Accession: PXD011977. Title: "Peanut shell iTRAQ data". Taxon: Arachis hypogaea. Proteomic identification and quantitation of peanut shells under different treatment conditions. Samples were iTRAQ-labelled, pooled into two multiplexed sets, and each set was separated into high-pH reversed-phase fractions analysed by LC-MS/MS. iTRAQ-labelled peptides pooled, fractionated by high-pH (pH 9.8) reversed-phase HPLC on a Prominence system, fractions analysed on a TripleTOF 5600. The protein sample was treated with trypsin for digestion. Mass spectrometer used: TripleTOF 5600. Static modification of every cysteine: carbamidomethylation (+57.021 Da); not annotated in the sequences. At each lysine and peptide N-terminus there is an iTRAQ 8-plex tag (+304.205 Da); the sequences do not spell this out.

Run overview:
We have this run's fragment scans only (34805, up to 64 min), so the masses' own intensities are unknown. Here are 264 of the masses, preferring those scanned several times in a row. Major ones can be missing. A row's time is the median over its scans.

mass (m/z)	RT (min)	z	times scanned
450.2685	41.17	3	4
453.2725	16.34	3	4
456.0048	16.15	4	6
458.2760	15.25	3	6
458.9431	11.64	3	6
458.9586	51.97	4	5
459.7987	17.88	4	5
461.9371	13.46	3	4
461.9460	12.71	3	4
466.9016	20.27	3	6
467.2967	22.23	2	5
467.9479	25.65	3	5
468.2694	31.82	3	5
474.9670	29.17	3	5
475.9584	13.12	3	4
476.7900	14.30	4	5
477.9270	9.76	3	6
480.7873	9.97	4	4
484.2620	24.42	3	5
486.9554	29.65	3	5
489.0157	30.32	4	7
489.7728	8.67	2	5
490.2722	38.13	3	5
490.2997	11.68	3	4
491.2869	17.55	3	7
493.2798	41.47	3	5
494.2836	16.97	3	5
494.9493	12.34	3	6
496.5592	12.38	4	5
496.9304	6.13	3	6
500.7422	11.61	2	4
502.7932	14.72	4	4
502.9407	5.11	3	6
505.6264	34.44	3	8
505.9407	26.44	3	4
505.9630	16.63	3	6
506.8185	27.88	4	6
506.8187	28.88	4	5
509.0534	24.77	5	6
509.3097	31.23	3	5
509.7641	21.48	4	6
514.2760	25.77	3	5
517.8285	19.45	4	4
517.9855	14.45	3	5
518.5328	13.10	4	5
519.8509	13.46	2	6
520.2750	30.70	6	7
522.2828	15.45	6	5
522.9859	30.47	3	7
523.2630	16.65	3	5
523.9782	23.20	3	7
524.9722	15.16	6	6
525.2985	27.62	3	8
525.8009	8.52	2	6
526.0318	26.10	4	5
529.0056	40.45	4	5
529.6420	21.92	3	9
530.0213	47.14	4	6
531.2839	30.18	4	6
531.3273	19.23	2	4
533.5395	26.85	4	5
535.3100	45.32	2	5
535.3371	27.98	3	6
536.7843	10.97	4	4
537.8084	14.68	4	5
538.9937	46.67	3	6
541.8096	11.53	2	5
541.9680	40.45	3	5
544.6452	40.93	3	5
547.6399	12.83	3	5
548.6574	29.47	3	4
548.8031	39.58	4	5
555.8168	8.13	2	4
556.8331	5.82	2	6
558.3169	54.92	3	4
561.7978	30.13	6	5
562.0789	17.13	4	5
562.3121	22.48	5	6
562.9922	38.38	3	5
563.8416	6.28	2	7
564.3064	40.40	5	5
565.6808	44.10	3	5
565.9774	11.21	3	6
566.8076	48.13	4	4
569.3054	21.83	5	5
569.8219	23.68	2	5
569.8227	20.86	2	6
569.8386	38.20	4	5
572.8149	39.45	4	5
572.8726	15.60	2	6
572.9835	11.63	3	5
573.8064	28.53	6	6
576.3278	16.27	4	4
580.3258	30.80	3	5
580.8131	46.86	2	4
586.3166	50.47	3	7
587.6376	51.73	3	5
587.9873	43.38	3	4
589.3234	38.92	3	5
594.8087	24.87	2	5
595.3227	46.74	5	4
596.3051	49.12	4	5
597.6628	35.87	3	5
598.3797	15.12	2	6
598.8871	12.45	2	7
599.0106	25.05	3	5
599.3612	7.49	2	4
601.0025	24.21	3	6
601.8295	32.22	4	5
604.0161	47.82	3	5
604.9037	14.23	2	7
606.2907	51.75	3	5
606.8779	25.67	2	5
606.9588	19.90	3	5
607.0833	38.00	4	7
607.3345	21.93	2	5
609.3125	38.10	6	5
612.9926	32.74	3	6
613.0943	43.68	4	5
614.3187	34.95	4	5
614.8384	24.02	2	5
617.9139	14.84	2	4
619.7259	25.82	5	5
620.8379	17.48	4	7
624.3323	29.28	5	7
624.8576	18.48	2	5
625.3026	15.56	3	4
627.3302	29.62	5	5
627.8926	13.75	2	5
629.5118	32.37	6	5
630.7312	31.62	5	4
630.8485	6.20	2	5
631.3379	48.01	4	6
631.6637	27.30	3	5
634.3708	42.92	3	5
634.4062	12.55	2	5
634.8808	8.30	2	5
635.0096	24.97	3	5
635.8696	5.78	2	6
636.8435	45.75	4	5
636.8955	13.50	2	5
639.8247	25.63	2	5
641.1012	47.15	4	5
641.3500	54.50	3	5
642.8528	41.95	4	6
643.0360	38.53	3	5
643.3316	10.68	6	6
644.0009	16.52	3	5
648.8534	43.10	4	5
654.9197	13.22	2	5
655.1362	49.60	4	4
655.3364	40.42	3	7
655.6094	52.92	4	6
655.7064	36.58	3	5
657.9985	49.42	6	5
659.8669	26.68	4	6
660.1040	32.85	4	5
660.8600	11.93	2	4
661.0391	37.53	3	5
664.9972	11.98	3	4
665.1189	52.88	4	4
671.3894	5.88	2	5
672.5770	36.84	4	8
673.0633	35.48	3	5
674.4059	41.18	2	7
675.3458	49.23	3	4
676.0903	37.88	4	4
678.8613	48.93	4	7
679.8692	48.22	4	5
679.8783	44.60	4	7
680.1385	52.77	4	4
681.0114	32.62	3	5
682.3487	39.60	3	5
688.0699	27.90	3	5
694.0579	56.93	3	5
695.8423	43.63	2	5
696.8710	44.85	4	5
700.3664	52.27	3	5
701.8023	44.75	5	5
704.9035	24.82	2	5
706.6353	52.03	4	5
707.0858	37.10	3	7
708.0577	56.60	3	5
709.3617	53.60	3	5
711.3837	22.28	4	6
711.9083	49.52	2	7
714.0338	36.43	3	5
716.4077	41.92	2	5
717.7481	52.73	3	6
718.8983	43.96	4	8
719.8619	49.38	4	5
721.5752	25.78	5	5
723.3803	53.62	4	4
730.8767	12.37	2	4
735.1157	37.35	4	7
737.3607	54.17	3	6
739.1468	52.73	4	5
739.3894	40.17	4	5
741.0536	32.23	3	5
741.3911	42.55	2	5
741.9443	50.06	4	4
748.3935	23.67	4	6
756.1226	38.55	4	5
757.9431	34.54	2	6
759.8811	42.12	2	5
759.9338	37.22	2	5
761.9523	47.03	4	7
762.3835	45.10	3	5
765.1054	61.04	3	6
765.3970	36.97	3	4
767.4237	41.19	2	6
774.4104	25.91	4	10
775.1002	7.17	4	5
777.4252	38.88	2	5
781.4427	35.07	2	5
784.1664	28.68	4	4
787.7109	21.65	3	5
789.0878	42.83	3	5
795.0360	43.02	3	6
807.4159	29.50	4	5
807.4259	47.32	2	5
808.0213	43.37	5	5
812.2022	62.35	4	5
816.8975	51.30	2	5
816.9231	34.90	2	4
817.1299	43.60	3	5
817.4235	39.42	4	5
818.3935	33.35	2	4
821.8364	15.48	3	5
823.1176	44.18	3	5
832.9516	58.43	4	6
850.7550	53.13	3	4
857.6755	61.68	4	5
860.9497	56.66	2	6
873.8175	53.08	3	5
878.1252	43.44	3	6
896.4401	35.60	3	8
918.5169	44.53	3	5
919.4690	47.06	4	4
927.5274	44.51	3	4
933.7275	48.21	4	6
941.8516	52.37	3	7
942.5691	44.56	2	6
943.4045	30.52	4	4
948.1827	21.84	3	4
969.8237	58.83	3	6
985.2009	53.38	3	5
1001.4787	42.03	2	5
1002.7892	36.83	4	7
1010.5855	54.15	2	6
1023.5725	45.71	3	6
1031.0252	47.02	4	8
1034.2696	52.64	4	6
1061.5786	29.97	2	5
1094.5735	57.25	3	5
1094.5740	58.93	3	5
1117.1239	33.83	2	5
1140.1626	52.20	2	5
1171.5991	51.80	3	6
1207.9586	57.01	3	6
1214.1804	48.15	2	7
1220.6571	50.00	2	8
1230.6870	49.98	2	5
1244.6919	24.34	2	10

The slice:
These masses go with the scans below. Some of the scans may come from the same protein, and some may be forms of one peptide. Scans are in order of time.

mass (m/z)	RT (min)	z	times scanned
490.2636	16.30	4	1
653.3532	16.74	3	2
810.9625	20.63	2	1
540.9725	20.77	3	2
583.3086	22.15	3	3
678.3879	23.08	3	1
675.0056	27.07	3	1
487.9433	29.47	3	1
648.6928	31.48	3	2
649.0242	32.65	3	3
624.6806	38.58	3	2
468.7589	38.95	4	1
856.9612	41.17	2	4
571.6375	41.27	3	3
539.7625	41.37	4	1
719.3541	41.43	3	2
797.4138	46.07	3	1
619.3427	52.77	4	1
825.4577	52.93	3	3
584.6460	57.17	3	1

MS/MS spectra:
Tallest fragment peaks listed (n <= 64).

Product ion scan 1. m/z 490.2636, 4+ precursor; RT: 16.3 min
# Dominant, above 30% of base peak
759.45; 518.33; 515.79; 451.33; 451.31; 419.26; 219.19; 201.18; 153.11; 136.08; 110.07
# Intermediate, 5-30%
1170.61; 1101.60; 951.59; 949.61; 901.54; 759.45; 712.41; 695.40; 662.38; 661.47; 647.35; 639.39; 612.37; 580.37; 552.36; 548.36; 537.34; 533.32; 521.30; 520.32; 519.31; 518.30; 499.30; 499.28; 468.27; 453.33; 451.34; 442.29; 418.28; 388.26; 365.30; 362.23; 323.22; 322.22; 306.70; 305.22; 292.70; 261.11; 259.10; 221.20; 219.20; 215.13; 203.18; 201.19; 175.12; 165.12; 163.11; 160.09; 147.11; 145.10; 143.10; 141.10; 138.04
Rank 1: HGIFVGDASMSTK, almost certain
Protein: Alpha/beta hydrolase fold-3 domain-containing protein (Ahy_B09g100189, A0A444XW04)
Peak labels: 110.07 (immonium H) | 306.70 (b3++) | 451.31 (y1) | 515.79 (b7++) | 552.36 (y2) | 612.37 (b3) | 639.39 (y3) | 759.45 (b4) | 1101.60 (b8) | 1170.61 (b9-H2O)

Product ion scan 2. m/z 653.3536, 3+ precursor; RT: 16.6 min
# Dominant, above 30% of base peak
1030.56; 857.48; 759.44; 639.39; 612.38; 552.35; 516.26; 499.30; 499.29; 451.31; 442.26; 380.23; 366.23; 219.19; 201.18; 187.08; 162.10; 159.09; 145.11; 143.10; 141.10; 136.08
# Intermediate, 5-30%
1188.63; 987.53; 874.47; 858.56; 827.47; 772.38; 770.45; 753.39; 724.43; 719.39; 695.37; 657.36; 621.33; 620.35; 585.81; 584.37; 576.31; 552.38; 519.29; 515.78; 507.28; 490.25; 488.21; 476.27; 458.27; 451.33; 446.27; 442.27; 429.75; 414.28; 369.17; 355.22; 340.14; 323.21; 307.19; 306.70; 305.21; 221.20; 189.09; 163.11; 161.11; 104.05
The same neutral mass as scan 1, at another charge and at about the same time. The peaks in common include that scan's b3, b3++, b4, b7++, y1 and y3.
Rank 1: HGIFVGDASMSTK, almost certain
Protein: Alpha/beta hydrolase fold-3 domain-containing protein (Ahy_B09g100189, A0A444XW04)
Peak labels: 104.05 (immonium M) | 305.21 (intact tag) | 306.70 (b3++) | 380.23 (b4++) | 414.28 (a1) | 442.27 (b1) | 451.31 (y1) | 458.27 (b6++) | 499.30 (b2) | 515.78 (b7++) | 584.37 (a3) | 585.81 (b9-H2O++) | 612.38 (b3) | 639.39 (y3) | 759.44 (b4) | 770.45 (y4) | 857.48 (y5) | 1030.56 (b7) | 1188.63 (b9)

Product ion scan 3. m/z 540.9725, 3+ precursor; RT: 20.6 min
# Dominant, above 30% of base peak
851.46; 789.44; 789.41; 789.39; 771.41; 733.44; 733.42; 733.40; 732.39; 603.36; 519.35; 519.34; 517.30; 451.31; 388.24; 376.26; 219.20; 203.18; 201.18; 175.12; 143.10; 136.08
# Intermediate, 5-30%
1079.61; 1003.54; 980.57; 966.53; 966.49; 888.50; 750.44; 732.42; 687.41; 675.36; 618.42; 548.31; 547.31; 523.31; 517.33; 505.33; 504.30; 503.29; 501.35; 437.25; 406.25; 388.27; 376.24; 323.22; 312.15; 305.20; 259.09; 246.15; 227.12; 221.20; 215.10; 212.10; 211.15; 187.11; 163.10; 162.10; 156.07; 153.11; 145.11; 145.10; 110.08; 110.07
Rank 1: TLVDVGGGTGTALR, almost certain
Protein: O-methyltransferase domain-containing protein (Ahy_B01g053539, A0A445ARY4)
Peak labels: 175.12 (y1) | 406.25 (b1) | 517.30 (y5) | 519.34 (b2) | 618.42 (b3) | 675.36 (y7) | 732.39 (y8) | 733.44 (b4) | 771.41 (y9-H2O) | 789.41 (y9) | 888.50 (y10)

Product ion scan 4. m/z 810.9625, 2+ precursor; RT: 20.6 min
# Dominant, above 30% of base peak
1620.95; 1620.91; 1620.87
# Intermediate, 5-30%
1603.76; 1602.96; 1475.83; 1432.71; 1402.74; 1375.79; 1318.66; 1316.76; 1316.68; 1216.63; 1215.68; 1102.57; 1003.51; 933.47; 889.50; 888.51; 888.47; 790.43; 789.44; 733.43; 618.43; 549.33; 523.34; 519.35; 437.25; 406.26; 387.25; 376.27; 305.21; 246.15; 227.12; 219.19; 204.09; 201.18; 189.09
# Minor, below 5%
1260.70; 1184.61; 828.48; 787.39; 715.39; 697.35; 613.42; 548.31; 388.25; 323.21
The same neutral mass as scan 3, in a different charge state and at about the same time. The peaks in common include that scan's b1, b2 and b4.
Rank 1: TLVDVGGGTGTALR, highly likely
Protein: O-methyltransferase domain-containing protein (Ahy_B01g053539, A0A445ARY4)
Peak labels: 305.21 (intact tag) | 406.26 (b1) | 519.35 (b2) | 733.43 (b4) | 888.47 (y10) | 1003.51 (y11) | 1102.57 (y12) | 1215.68 (y13) | 1620.91 (precursor)

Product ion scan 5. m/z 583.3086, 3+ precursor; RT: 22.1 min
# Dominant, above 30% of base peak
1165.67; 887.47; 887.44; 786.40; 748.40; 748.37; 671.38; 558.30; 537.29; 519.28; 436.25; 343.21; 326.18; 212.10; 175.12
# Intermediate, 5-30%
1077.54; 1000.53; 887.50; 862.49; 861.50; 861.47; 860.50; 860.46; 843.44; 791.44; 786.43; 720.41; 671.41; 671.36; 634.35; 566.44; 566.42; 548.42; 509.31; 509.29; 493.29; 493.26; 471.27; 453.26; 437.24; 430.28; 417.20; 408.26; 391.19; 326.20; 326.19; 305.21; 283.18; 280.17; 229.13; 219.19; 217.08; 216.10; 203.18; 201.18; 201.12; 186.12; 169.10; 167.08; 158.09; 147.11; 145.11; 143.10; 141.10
Rank 1: MTPNITDISQPAR, almost certain
Protein: dihydropyrimidine dehydrogenase (NADP(+)) (Ahy_A05g022739, A0A445D1B7)
Peak labels: 158.09 (y1-NH3) | 175.12 (y1) | 201.12 (int. IS) | 229.13 (y2-NH3) | 305.21 (intact tag) | 326.18 (y3-NH3) | 343.21 (y3) | 408.26 (a1) | 436.25 (b1) | 471.27 (y4) | 509.31 (a2) | 519.28 (b2-H2O) | 537.29 (b2) | 558.30 (y5) | 634.35 (b3) | 671.38 (y6) | 748.40 (b4) | 786.40 (y7) | 861.47 (b5) | 887.47 (y8) | 1000.53 (y9) | 1077.54 (b7)

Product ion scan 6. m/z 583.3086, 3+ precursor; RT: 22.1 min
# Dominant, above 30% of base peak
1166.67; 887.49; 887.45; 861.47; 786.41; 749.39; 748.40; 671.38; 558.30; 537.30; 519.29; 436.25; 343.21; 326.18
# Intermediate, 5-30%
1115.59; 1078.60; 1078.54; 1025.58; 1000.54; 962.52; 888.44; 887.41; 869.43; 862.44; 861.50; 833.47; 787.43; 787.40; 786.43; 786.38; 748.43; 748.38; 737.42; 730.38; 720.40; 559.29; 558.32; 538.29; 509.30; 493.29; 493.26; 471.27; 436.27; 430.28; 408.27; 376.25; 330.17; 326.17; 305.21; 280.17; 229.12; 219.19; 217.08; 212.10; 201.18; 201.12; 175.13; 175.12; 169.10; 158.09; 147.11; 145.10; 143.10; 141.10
Same precursor as scan 5 and at about the same time. Shared peaks include scan 5's y1, y3, y4, y5, y6, y7, y8 and y9.
Rank 1: MTPNITDISQPAR, almost certain
Protein: dihydropyrimidine dehydrogenase (NADP(+)) (Ahy_A05g022739, A0A445D1B7)
Peak labels: 141.10 (int. PA-CO) | 158.09 (y1-NH3) | 169.10 (int. PA) | 175.12 (y1) | 201.12 (int. IS) | 212.10 (int. PN) | 217.08 (int. TD) | 305.21 (intact tag) | 326.18 (y3-NH3) | 330.17 (int. ITD) | 343.21 (y3) | 408.27 (a1) | 436.25 (b1) | 471.27 (y4) | 509.30 (a2) | 519.29 (b2-H2O) | 537.30 (b2) | 558.30 (y5) | 671.38 (y6) | 720.40 (a4) | 730.38 (b4-H2O) | 748.40 (b4) | 786.41 (y7) | 861.47 (b5) | 869.43 (y8-H2O) | 887.45 (y8) | 962.52 (b6) | 1000.54 (y9)

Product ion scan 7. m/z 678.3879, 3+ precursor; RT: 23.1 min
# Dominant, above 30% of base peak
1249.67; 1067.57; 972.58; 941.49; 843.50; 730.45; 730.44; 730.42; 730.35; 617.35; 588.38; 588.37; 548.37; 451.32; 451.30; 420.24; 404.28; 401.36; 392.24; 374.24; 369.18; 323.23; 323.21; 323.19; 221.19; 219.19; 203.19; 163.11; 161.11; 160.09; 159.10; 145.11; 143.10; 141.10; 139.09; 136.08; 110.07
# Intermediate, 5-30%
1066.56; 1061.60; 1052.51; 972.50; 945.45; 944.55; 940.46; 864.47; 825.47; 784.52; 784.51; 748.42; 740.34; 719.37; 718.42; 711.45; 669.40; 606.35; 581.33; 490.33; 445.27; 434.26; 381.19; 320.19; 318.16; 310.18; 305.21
Rank 1: SPQLLEYNPVHK, highly likely
Protein: glutathione transferase (Ahy_A09g042897, A0A445BH45)
Peak labels: 136.08 (immonium Y) | 305.21 (intact tag) | 392.24 (b1) | 451.32 (y1) | 581.33 (int. PQLLE) | 588.38 (y2) | 617.35 (b3) | 730.44 (b4) | 784.51 (y4) | 972.58 (b6) | 1061.60 (y6) | 1249.67 (b8)

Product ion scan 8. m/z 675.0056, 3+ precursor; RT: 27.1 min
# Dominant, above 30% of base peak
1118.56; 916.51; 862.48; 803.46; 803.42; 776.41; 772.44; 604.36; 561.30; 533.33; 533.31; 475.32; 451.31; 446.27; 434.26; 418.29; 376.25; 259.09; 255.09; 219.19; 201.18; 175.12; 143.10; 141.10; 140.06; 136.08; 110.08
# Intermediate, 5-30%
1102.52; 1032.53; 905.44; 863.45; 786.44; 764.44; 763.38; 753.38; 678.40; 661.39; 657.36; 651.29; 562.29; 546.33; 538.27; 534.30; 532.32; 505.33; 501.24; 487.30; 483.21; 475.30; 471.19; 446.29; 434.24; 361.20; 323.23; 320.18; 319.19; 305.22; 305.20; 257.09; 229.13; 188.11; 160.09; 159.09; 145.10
Rank 1: EVAGN(+0.98)EN(+0.98)SLEIDSLAR, about even or EVAGN(+0.98)ENSLEIDSLAR selected as M+1, less likely
A deamidated peptide is hard to tell from a heavier isotope of the unmodified one.
Protein: Cysteine proteinase inhibitor (Ahy_B04g068965, A0A444ZB82)
Peak labels for the first candidate: 229.13 (y2-NH3) | 434.26 (b1) | 446.27 (y4) | 505.33 (a2) | 533.33 (b2) | 561.30 (y5) | 604.36 (b3) | 657.36 (y6-NH3) | 661.39 (b4) | 776.41 (b5) | 803.42 (y7) | 905.44 (b6) | 916.51 (y8) | 1118.56 (y10)

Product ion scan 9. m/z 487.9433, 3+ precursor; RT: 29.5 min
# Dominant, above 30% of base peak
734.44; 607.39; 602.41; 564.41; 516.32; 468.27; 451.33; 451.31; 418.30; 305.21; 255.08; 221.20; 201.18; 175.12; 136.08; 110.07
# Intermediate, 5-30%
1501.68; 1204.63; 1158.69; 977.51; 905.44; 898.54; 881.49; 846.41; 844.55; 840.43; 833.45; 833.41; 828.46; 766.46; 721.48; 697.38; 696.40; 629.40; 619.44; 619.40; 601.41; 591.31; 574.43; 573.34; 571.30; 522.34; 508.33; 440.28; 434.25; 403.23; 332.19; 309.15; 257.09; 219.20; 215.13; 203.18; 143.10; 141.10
Rank 1: YLDHLIVER, almost certain
Protein: Vacuolar protein sorting-associated protein 41 homolog (Ahy_A03g016982, A0A445E550)
Peak labels: 110.07 (immonium H) | 136.08 (immonium Y) | 175.12 (y1) | 403.23 (y3) | 440.28 (a1) | 468.27 (b1) | 516.32 (y4) | 629.40 (y5) | 696.40 (b3) | 766.46 (y6) | 833.45 (b4) | 881.49 (y7) | 1158.69 (b7)

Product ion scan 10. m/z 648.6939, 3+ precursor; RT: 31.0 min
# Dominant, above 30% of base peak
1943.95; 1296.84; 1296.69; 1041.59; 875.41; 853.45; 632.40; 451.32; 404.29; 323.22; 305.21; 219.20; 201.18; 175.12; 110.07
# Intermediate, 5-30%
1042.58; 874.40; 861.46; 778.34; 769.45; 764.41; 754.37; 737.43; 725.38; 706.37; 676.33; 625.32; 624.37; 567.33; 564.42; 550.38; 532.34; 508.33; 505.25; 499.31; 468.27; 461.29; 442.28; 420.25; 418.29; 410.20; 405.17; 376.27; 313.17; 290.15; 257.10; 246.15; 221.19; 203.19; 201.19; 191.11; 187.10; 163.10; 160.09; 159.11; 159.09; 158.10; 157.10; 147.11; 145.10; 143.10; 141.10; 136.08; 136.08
Rank 1: YVGITGPVVEHIEAR, about even
Protein: Paladin (Ahy_B06g080845, A0A444YJC2), if the peptide is right
Peak labels: 110.07 (immonium H) | 136.08 (immonium Y) | 175.12 (y1) | 246.15 (y2) | 305.21 (intact tag) | 313.17 (y5++) | 468.27 (b1) | 567.33 (b2) | 624.37 (b3) | 737.43 (b4) | 754.37 (y6) | 853.45 (y7)

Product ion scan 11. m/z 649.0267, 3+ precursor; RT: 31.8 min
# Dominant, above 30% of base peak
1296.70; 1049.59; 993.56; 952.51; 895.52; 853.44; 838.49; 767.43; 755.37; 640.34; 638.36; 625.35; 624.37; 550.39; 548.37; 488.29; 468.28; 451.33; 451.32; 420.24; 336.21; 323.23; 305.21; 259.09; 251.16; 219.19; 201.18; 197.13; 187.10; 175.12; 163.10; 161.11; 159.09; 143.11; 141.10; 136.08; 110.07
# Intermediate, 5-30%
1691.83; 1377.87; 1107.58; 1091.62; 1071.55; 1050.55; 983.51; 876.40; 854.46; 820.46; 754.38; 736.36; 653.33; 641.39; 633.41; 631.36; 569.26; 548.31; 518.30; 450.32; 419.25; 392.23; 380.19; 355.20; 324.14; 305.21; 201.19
Rank 1: YVGITGPVVEHIEAR selected as M+1, almost certain
Protein: Paladin (Ahy_B06g080845, A0A444YJC2)
Peak labels: 110.07 (immonium H) | 136.08 (immonium Y) | 175.12 (y1) | 305.21 (intact tag) | 380.19 (int. EHI) | 468.28 (b1) | 624.37 (b3) | 625.35 (y5) | 736.36 (y6-H2O) | 754.38 (y6) | 838.49 (b5) | 853.44 (y7) | 895.52 (b6) | 952.51 (y8) | 1049.59 (y9)

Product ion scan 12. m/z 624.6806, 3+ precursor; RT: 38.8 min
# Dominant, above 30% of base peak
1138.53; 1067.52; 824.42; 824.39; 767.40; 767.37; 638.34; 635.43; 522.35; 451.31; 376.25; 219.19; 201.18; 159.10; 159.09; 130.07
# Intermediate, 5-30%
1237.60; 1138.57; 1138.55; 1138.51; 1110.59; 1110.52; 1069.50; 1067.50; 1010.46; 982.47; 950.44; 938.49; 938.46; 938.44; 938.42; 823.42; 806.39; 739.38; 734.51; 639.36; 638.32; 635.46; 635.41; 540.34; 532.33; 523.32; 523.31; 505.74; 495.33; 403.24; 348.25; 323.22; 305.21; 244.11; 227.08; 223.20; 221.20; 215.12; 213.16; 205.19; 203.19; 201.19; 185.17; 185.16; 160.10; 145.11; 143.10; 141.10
Rank 1: AFDEGWGAVIAK, almost certain
Protein: dihydropyrimidine dehydrogenase (NADP(+)) (Ahy_A05g022739, A0A445D1B7)
Peak labels: 159.09 (immonium W) | 213.16 (int. VI) | 244.11 (int. GW) | 305.21 (intact tag) | 348.25 (a1) | 376.25 (b1) | 451.31 (y1) | 495.33 (a2) | 522.35 (y2) | 523.32 (b2) | 635.43 (y3) | 638.34 (b3) | 734.51 (y4) | 767.40 (b4) | 806.39 (b5-H2O) | 824.42 (b5) | 1067.52 (b7) | 1138.55 (b8) | 1237.60 (b9)

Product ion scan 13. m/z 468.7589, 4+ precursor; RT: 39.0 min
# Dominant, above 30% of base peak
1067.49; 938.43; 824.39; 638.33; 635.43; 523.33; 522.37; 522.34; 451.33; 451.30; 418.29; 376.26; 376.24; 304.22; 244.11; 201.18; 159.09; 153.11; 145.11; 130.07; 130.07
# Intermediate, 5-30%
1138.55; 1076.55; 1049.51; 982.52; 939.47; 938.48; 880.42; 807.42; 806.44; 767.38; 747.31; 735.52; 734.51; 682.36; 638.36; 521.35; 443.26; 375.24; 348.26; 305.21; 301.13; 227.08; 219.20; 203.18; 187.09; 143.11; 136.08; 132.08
Same neutral mass as scan 12, at another charge and at about the same time. Shared peaks include scan 12's b1, b4, b7, b8, y3 and y4.
Rank 1: AFDEGWGAVIAK, almost certain
Protein: dihydropyrimidine dehydrogenase (NADP(+)) (Ahy_A05g022739, A0A445D1B7)
Peak labels: 159.09 (immonium W) | 376.26 (b1) | 451.33 (y1) | 635.43 (y3) | 734.51 (y4) | 767.38 (b4) | 1049.51 (b7-H2O) | 1067.49 (b7) | 1138.55 (b8)

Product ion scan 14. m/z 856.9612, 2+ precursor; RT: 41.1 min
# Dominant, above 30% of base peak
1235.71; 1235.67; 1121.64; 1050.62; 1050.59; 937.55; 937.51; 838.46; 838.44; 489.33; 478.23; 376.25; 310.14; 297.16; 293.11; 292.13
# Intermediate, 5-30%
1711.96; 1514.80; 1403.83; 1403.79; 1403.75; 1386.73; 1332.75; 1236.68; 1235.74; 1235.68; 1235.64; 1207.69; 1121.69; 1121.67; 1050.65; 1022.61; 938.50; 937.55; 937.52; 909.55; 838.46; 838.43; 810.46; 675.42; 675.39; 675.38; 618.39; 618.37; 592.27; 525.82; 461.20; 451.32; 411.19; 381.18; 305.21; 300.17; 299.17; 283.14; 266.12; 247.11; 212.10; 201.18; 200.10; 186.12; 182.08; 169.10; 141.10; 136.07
Rank 1: AIEGYVLANPAQY, almost certain
Protein: Bet v I/Major latex protein domain-containing protein (Ahy_B01g055429, A0A445AWB9)
Peak labels: 136.07 (immonium Y) | 182.08 (y1) | 283.14 (int. ANP) | 292.13 (y2-H2O) | 293.11 (y2-NH3) | 297.16 (int. PAQ) | 310.14 (y2) | 376.25 (b1) | 381.18 (y3) | 461.20 (y4-NH3) | 478.23 (y4) | 489.33 (b2) | 592.27 (y5) | 618.37 (b3) | 675.39 (b4) | 838.46 (b5) | 937.52 (b6) | 1050.62 (b7) | 1121.67 (b8) | 1235.68 (b9) | 1236.68 (b9 13C) | 1332.75 (b10) | 1386.73 (b11-NH3) | 1403.79 (b11) | 1514.80 (b12-NH3)

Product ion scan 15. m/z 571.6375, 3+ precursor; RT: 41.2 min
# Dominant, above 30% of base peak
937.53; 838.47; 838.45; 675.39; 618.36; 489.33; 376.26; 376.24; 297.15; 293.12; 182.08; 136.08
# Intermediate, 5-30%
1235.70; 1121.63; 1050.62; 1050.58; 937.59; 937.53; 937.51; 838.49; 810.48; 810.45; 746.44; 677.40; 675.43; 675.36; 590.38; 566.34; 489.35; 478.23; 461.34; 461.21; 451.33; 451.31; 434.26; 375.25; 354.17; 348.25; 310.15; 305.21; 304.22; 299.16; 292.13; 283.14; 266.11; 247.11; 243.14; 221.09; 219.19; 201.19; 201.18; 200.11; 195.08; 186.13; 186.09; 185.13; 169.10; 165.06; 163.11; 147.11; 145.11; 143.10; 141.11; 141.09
The same neutral mass as scan 14, at another charge and at about the same time. Recurring here: that scan's b3, b4, b5, b6, b7, b9, y1 and y4.
Rank 1: AIEGYVLANPAQY, almost certain
Protein: Bet v I/Major latex protein domain-containing protein (Ahy_B01g055429, A0A445AWB9)
Peak labels: 136.08 (immonium Y) | 182.08 (y1) | 283.14 (int. ANP) | 292.13 (y2-H2O) | 297.15 (int. PAQ) | 305.21 (intact tag) | 348.25 (a1) | 376.26 (b1) | 461.21 (y4-NH3) | 461.34 (a2) | 478.23 (y4) | 489.33 (b2) | 590.38 (a3) | 618.36 (b3) | 675.39 (b4) | 838.47 (b5) | 937.53 (b6) | 1050.62 (b7) | 1121.63 (b8) | 1235.70 (b9)

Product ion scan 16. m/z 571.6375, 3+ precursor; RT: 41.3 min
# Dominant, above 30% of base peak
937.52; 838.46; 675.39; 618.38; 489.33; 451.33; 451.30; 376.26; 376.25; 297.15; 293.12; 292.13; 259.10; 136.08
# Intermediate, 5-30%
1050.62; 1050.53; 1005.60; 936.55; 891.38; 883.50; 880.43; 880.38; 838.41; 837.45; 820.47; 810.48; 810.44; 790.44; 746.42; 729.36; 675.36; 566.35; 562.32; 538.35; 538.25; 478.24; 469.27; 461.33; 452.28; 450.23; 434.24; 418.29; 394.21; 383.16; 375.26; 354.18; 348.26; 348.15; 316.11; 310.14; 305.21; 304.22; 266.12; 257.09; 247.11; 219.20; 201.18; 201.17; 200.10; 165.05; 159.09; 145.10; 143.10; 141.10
The same precursor as scan 15 and at about the same time. The peaks in common include scan 15's b1, b2, b3, b4, b5, b6 and b7.
Rank 1: AIEGYVLANPAQY, almost certain
Protein: Bet v I/Major latex protein domain-containing protein (Ahy_B01g055429, A0A445AWB9)
Peak labels: 136.08 (immonium Y) | 292.13 (y2-H2O) | 293.12 (y2-NH3) | 297.15 (int. PAQ) | 305.21 (intact tag) | 310.14 (y2) | 348.26 (a1) | 354.18 (int. ANPA) | 376.25 (b1) | 489.33 (b2) | 618.38 (b3) | 675.39 (b4) | 838.46 (b5) | 937.52 (b6) | 1050.62 (b7)

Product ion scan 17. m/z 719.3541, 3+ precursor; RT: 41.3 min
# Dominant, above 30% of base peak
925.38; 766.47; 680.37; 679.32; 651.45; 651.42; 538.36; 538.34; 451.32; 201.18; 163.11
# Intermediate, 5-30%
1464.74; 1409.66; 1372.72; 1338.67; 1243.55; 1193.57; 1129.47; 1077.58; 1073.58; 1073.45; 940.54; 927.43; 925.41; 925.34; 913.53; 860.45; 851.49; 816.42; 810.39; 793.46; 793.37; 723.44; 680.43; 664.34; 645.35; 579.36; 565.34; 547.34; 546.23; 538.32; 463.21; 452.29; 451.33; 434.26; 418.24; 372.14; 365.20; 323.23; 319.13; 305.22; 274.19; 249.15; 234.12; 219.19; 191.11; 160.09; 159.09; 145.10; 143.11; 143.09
Rank 1: MGADMDFGNFDLSK, almost certain
Protein: Co-chaperone protein p23 (Ahy_B09g099264, A0A444XTA9)
Peak labels: 451.32 (y1) | 538.34 (y2) | 651.42 (y3) | 766.47 (y4) | 810.39 (b5) | 913.53 (y5) | 925.41 (b6) | 1129.47 (b8) | 1243.55 (b9)

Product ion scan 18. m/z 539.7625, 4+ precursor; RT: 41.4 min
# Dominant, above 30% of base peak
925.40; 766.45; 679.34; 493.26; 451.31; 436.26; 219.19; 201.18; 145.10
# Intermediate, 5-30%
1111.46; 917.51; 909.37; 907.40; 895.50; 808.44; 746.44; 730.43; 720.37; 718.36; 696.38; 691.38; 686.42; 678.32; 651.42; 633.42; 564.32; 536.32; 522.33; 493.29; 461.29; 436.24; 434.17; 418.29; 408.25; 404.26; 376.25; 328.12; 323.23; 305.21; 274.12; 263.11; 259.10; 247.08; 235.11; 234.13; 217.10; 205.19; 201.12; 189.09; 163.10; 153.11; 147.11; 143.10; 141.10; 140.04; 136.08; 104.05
Rank 1: MGADMDFGNFDLSK, highly likely
Protein: Co-chaperone protein p23 (Ahy_B09g099264, A0A444XTA9)
Peak labels: 104.05 (immonium M) | 305.21 (intact tag) | 408.25 (a1) | 436.26 (b1) | 451.31 (y1) | 536.32 (a3) | 564.32 (b3) | 633.42 (y3-H2O) | 679.34 (b4) | 766.45 (y4) | 907.40 (b6-H2O) | 925.40 (b6) | 1111.46 (b8-H2O)

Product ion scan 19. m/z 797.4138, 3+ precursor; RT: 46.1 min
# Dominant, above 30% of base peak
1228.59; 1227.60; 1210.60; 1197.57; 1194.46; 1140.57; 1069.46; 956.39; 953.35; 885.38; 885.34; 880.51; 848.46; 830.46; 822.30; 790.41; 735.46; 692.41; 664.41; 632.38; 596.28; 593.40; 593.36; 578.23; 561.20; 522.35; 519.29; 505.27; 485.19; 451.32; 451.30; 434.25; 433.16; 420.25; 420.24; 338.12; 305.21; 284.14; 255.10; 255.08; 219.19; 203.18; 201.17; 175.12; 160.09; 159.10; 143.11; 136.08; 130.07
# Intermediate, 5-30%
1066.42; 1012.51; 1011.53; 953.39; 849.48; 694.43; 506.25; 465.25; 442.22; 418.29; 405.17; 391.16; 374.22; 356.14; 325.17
Rank 1: DVLSEYESPWWTAAK, almost certain
Protein: Chromo domain-containing protein (Ahy_A03g016228, A0A445E2M4)
Peak labels: 136.08 (immonium Y) | 305.21 (intact tag) | 420.24 (b1) | 451.32 (y1) | 522.35 (y2) | 593.40 (y3) | 632.38 (b3) | 830.46 (b5-H2O) | 848.46 (b5) | 880.51 (y5) | 1011.53 (b6) | 1140.57 (b7) | 1227.60 (b8)

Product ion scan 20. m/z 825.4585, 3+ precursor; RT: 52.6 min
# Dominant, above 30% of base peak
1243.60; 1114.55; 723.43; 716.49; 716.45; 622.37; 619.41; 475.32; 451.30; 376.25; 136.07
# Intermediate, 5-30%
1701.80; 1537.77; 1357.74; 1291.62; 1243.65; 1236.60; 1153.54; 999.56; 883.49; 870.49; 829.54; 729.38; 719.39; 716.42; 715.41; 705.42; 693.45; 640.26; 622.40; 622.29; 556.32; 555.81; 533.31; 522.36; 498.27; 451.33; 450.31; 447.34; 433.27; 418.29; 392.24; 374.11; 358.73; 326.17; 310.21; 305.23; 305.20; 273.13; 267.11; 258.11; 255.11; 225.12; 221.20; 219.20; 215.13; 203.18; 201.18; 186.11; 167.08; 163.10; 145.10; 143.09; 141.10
Rank 1: AVFTFEDEITSTLPPAK, almost certain
Protein: Bet v I/Major latex protein domain-containing protein (Ahy_B01g055429, A0A445AWB9)
Peak labels: 310.21 (y3++) | 358.73 (y4++) | 374.11 (int. EDE) | 376.25 (b1) | 451.33 (y1) | 475.32 (b2) | 522.36 (y2) | 619.41 (y3) | 622.37 (b3) | 705.42 (b4-H2O) | 716.45 (y4) | 723.43 (b4) | 829.54 (y5) | 870.49 (b5) | 999.56 (b6) | 1114.55 (b7) | 1243.60 (b8)

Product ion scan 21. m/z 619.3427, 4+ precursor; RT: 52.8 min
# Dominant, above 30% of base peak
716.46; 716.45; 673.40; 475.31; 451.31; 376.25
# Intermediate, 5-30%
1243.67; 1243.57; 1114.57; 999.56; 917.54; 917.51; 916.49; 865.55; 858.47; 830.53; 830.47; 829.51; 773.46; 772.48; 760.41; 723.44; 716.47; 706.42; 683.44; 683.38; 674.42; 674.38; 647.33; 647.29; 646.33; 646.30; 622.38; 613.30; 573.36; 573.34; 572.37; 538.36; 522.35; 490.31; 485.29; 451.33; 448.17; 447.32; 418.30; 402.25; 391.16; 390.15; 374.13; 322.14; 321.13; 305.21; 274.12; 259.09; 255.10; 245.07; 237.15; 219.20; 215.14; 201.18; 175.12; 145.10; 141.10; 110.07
Same neutral mass as scan 20, at another charge and at about the same time. The peaks in common include that scan's b1, b2, b3, b4, b6, b7, y2 and y4.
Rank 1: AVFTFEDEITSTLPPAK, almost certain
Protein: Bet v I/Major latex protein domain-containing protein (Ahy_B01g055429, A0A445AWB9)
Peak labels: 305.21 (intact tag) | 376.25 (b1) | 447.32 (a2) | 451.31 (y1) | 475.31 (b2) | 522.35 (y2) | 622.38 (b3) | 716.46 (y4) | 723.44 (b4) | 999.56 (b6) | 1114.57 (b7)

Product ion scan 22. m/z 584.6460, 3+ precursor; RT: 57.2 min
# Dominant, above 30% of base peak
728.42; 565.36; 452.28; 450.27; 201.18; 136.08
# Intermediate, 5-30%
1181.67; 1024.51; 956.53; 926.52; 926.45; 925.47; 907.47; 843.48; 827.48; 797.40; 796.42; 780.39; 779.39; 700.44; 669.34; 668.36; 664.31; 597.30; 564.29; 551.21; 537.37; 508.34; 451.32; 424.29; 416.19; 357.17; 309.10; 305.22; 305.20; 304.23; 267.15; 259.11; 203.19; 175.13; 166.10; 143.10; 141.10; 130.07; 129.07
Rank 1: FIYVEQAFFQR, almost certain
Protein: Alpha-mannosidase (Ahy_A08g041172, A0A445C1T6)
Peak labels: 136.08 (immonium Y) | 357.17 (int. VEQ) | 424.29 (a1) | 452.28 (b1) | 537.37 (a2) | 565.36 (b2) | 668.36 (y5) | 700.44 (a3) | 728.42 (b3) | 779.39 (y6-NH3) | 796.42 (y6) | 925.47 (y7) | 956.53 (b5) | 1024.51 (y8)

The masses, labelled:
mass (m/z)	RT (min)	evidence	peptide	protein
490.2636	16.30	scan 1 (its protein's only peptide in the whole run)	HGIFVGDASMSTK	Alpha/beta hydrolase fold-3 domain-containing protein (A0A444XW04) (rests on one peptide)
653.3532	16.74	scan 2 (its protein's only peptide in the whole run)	HGIFVGDASMSTK	Alpha/beta hydrolase fold-3 domain-containing protein (A0A444XW04) (rests on one peptide)
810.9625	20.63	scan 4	TLVDVGGGTGTALR	O-methyltransferase domain-containing protein (A0A445ARY4)
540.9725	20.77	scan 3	TLVDVGGGTGTALR	O-methyltransferase domain-containing protein (A0A445ARY4)
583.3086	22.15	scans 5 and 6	MTPNITDISQPAR	dihydropyrimidine dehydrogenase (NADP(+)) (A0A445D1B7)
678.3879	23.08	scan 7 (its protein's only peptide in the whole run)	SPQLLEYNPVHK	glutathione transferase (A0A445BH45) (rests on one peptide)
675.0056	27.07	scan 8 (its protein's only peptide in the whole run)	EVAGN(+0.98)EN(+0.98)SLEIDSLAR (uncertain)	Cysteine proteinase inhibitor (A0A444ZB82) (rests on one peptide)
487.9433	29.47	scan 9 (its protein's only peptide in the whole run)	YLDHLIVER	Vacuolar protein sorting-associated protein 41 homolog (A0A445E550) (rests on one peptide)
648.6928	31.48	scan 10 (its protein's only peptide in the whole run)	YVGITGPVVEHIEAR (uncertain)	Paladin (A0A444YJC2), if the peptide is right (rests on one peptide)
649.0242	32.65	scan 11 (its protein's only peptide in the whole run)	YVGITGPVVEHIEAR selected as M+1	Paladin (A0A444YJC2) (rests on one peptide)
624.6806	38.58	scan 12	AFDEGWGAVIAK	dihydropyrimidine dehydrogenase (NADP(+)) (A0A445D1B7)
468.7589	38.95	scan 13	AFDEGWGAVIAK	dihydropyrimidine dehydrogenase (NADP(+)) (A0A445D1B7)
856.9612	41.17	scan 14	AIEGYVLANPAQY	Bet v I/Major latex protein domain-containing protein (A0A445AWB9)
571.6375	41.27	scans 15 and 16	AIEGYVLANPAQY	Bet v I/Major latex protein domain-containing protein (A0A445AWB9)
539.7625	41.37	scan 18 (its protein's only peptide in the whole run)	MGADMDFGNFDLSK	Co-chaperone protein p23 (A0A444XTA9) (rests on one peptide)
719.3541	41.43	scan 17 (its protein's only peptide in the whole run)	MGADMDFGNFDLSK	Co-chaperone protein p23 (A0A444XTA9) (rests on one peptide)
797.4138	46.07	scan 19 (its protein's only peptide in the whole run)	DVLSEYESPWWTAAK	Chromo domain-containing protein (A0A445E2M4) (rests on one peptide)
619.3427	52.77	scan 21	AVFTFEDEITSTLPPAK	Bet v I/Major latex protein domain-containing protein (A0A445AWB9)
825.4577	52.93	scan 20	AVFTFEDEITSTLPPAK	Bet v I/Major latex protein domain-containing protein (A0A445AWB9)
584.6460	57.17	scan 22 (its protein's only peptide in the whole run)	FIYVEQAFFQR	Alpha-mannosidase (A0A445C1T6) (rests on one peptide)

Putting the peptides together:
- Scans 5, 6, 12 and 13: 2 peptides of dihydropyrimidine dehydrogenase (NADP(+)) (Ahy_A05g022739, A0A445D1B7). These scans cover residues 83-94 and 231-243 of its 428 residues.
- Scans 14, 15, 16, 20 and 21: 2 peptides of Bet v I/Major latex protein domain-containing protein (Ahy_B01g055429, A0A445AWB9). These scans cover residues 2-18 and 241-253 of its 253 residues.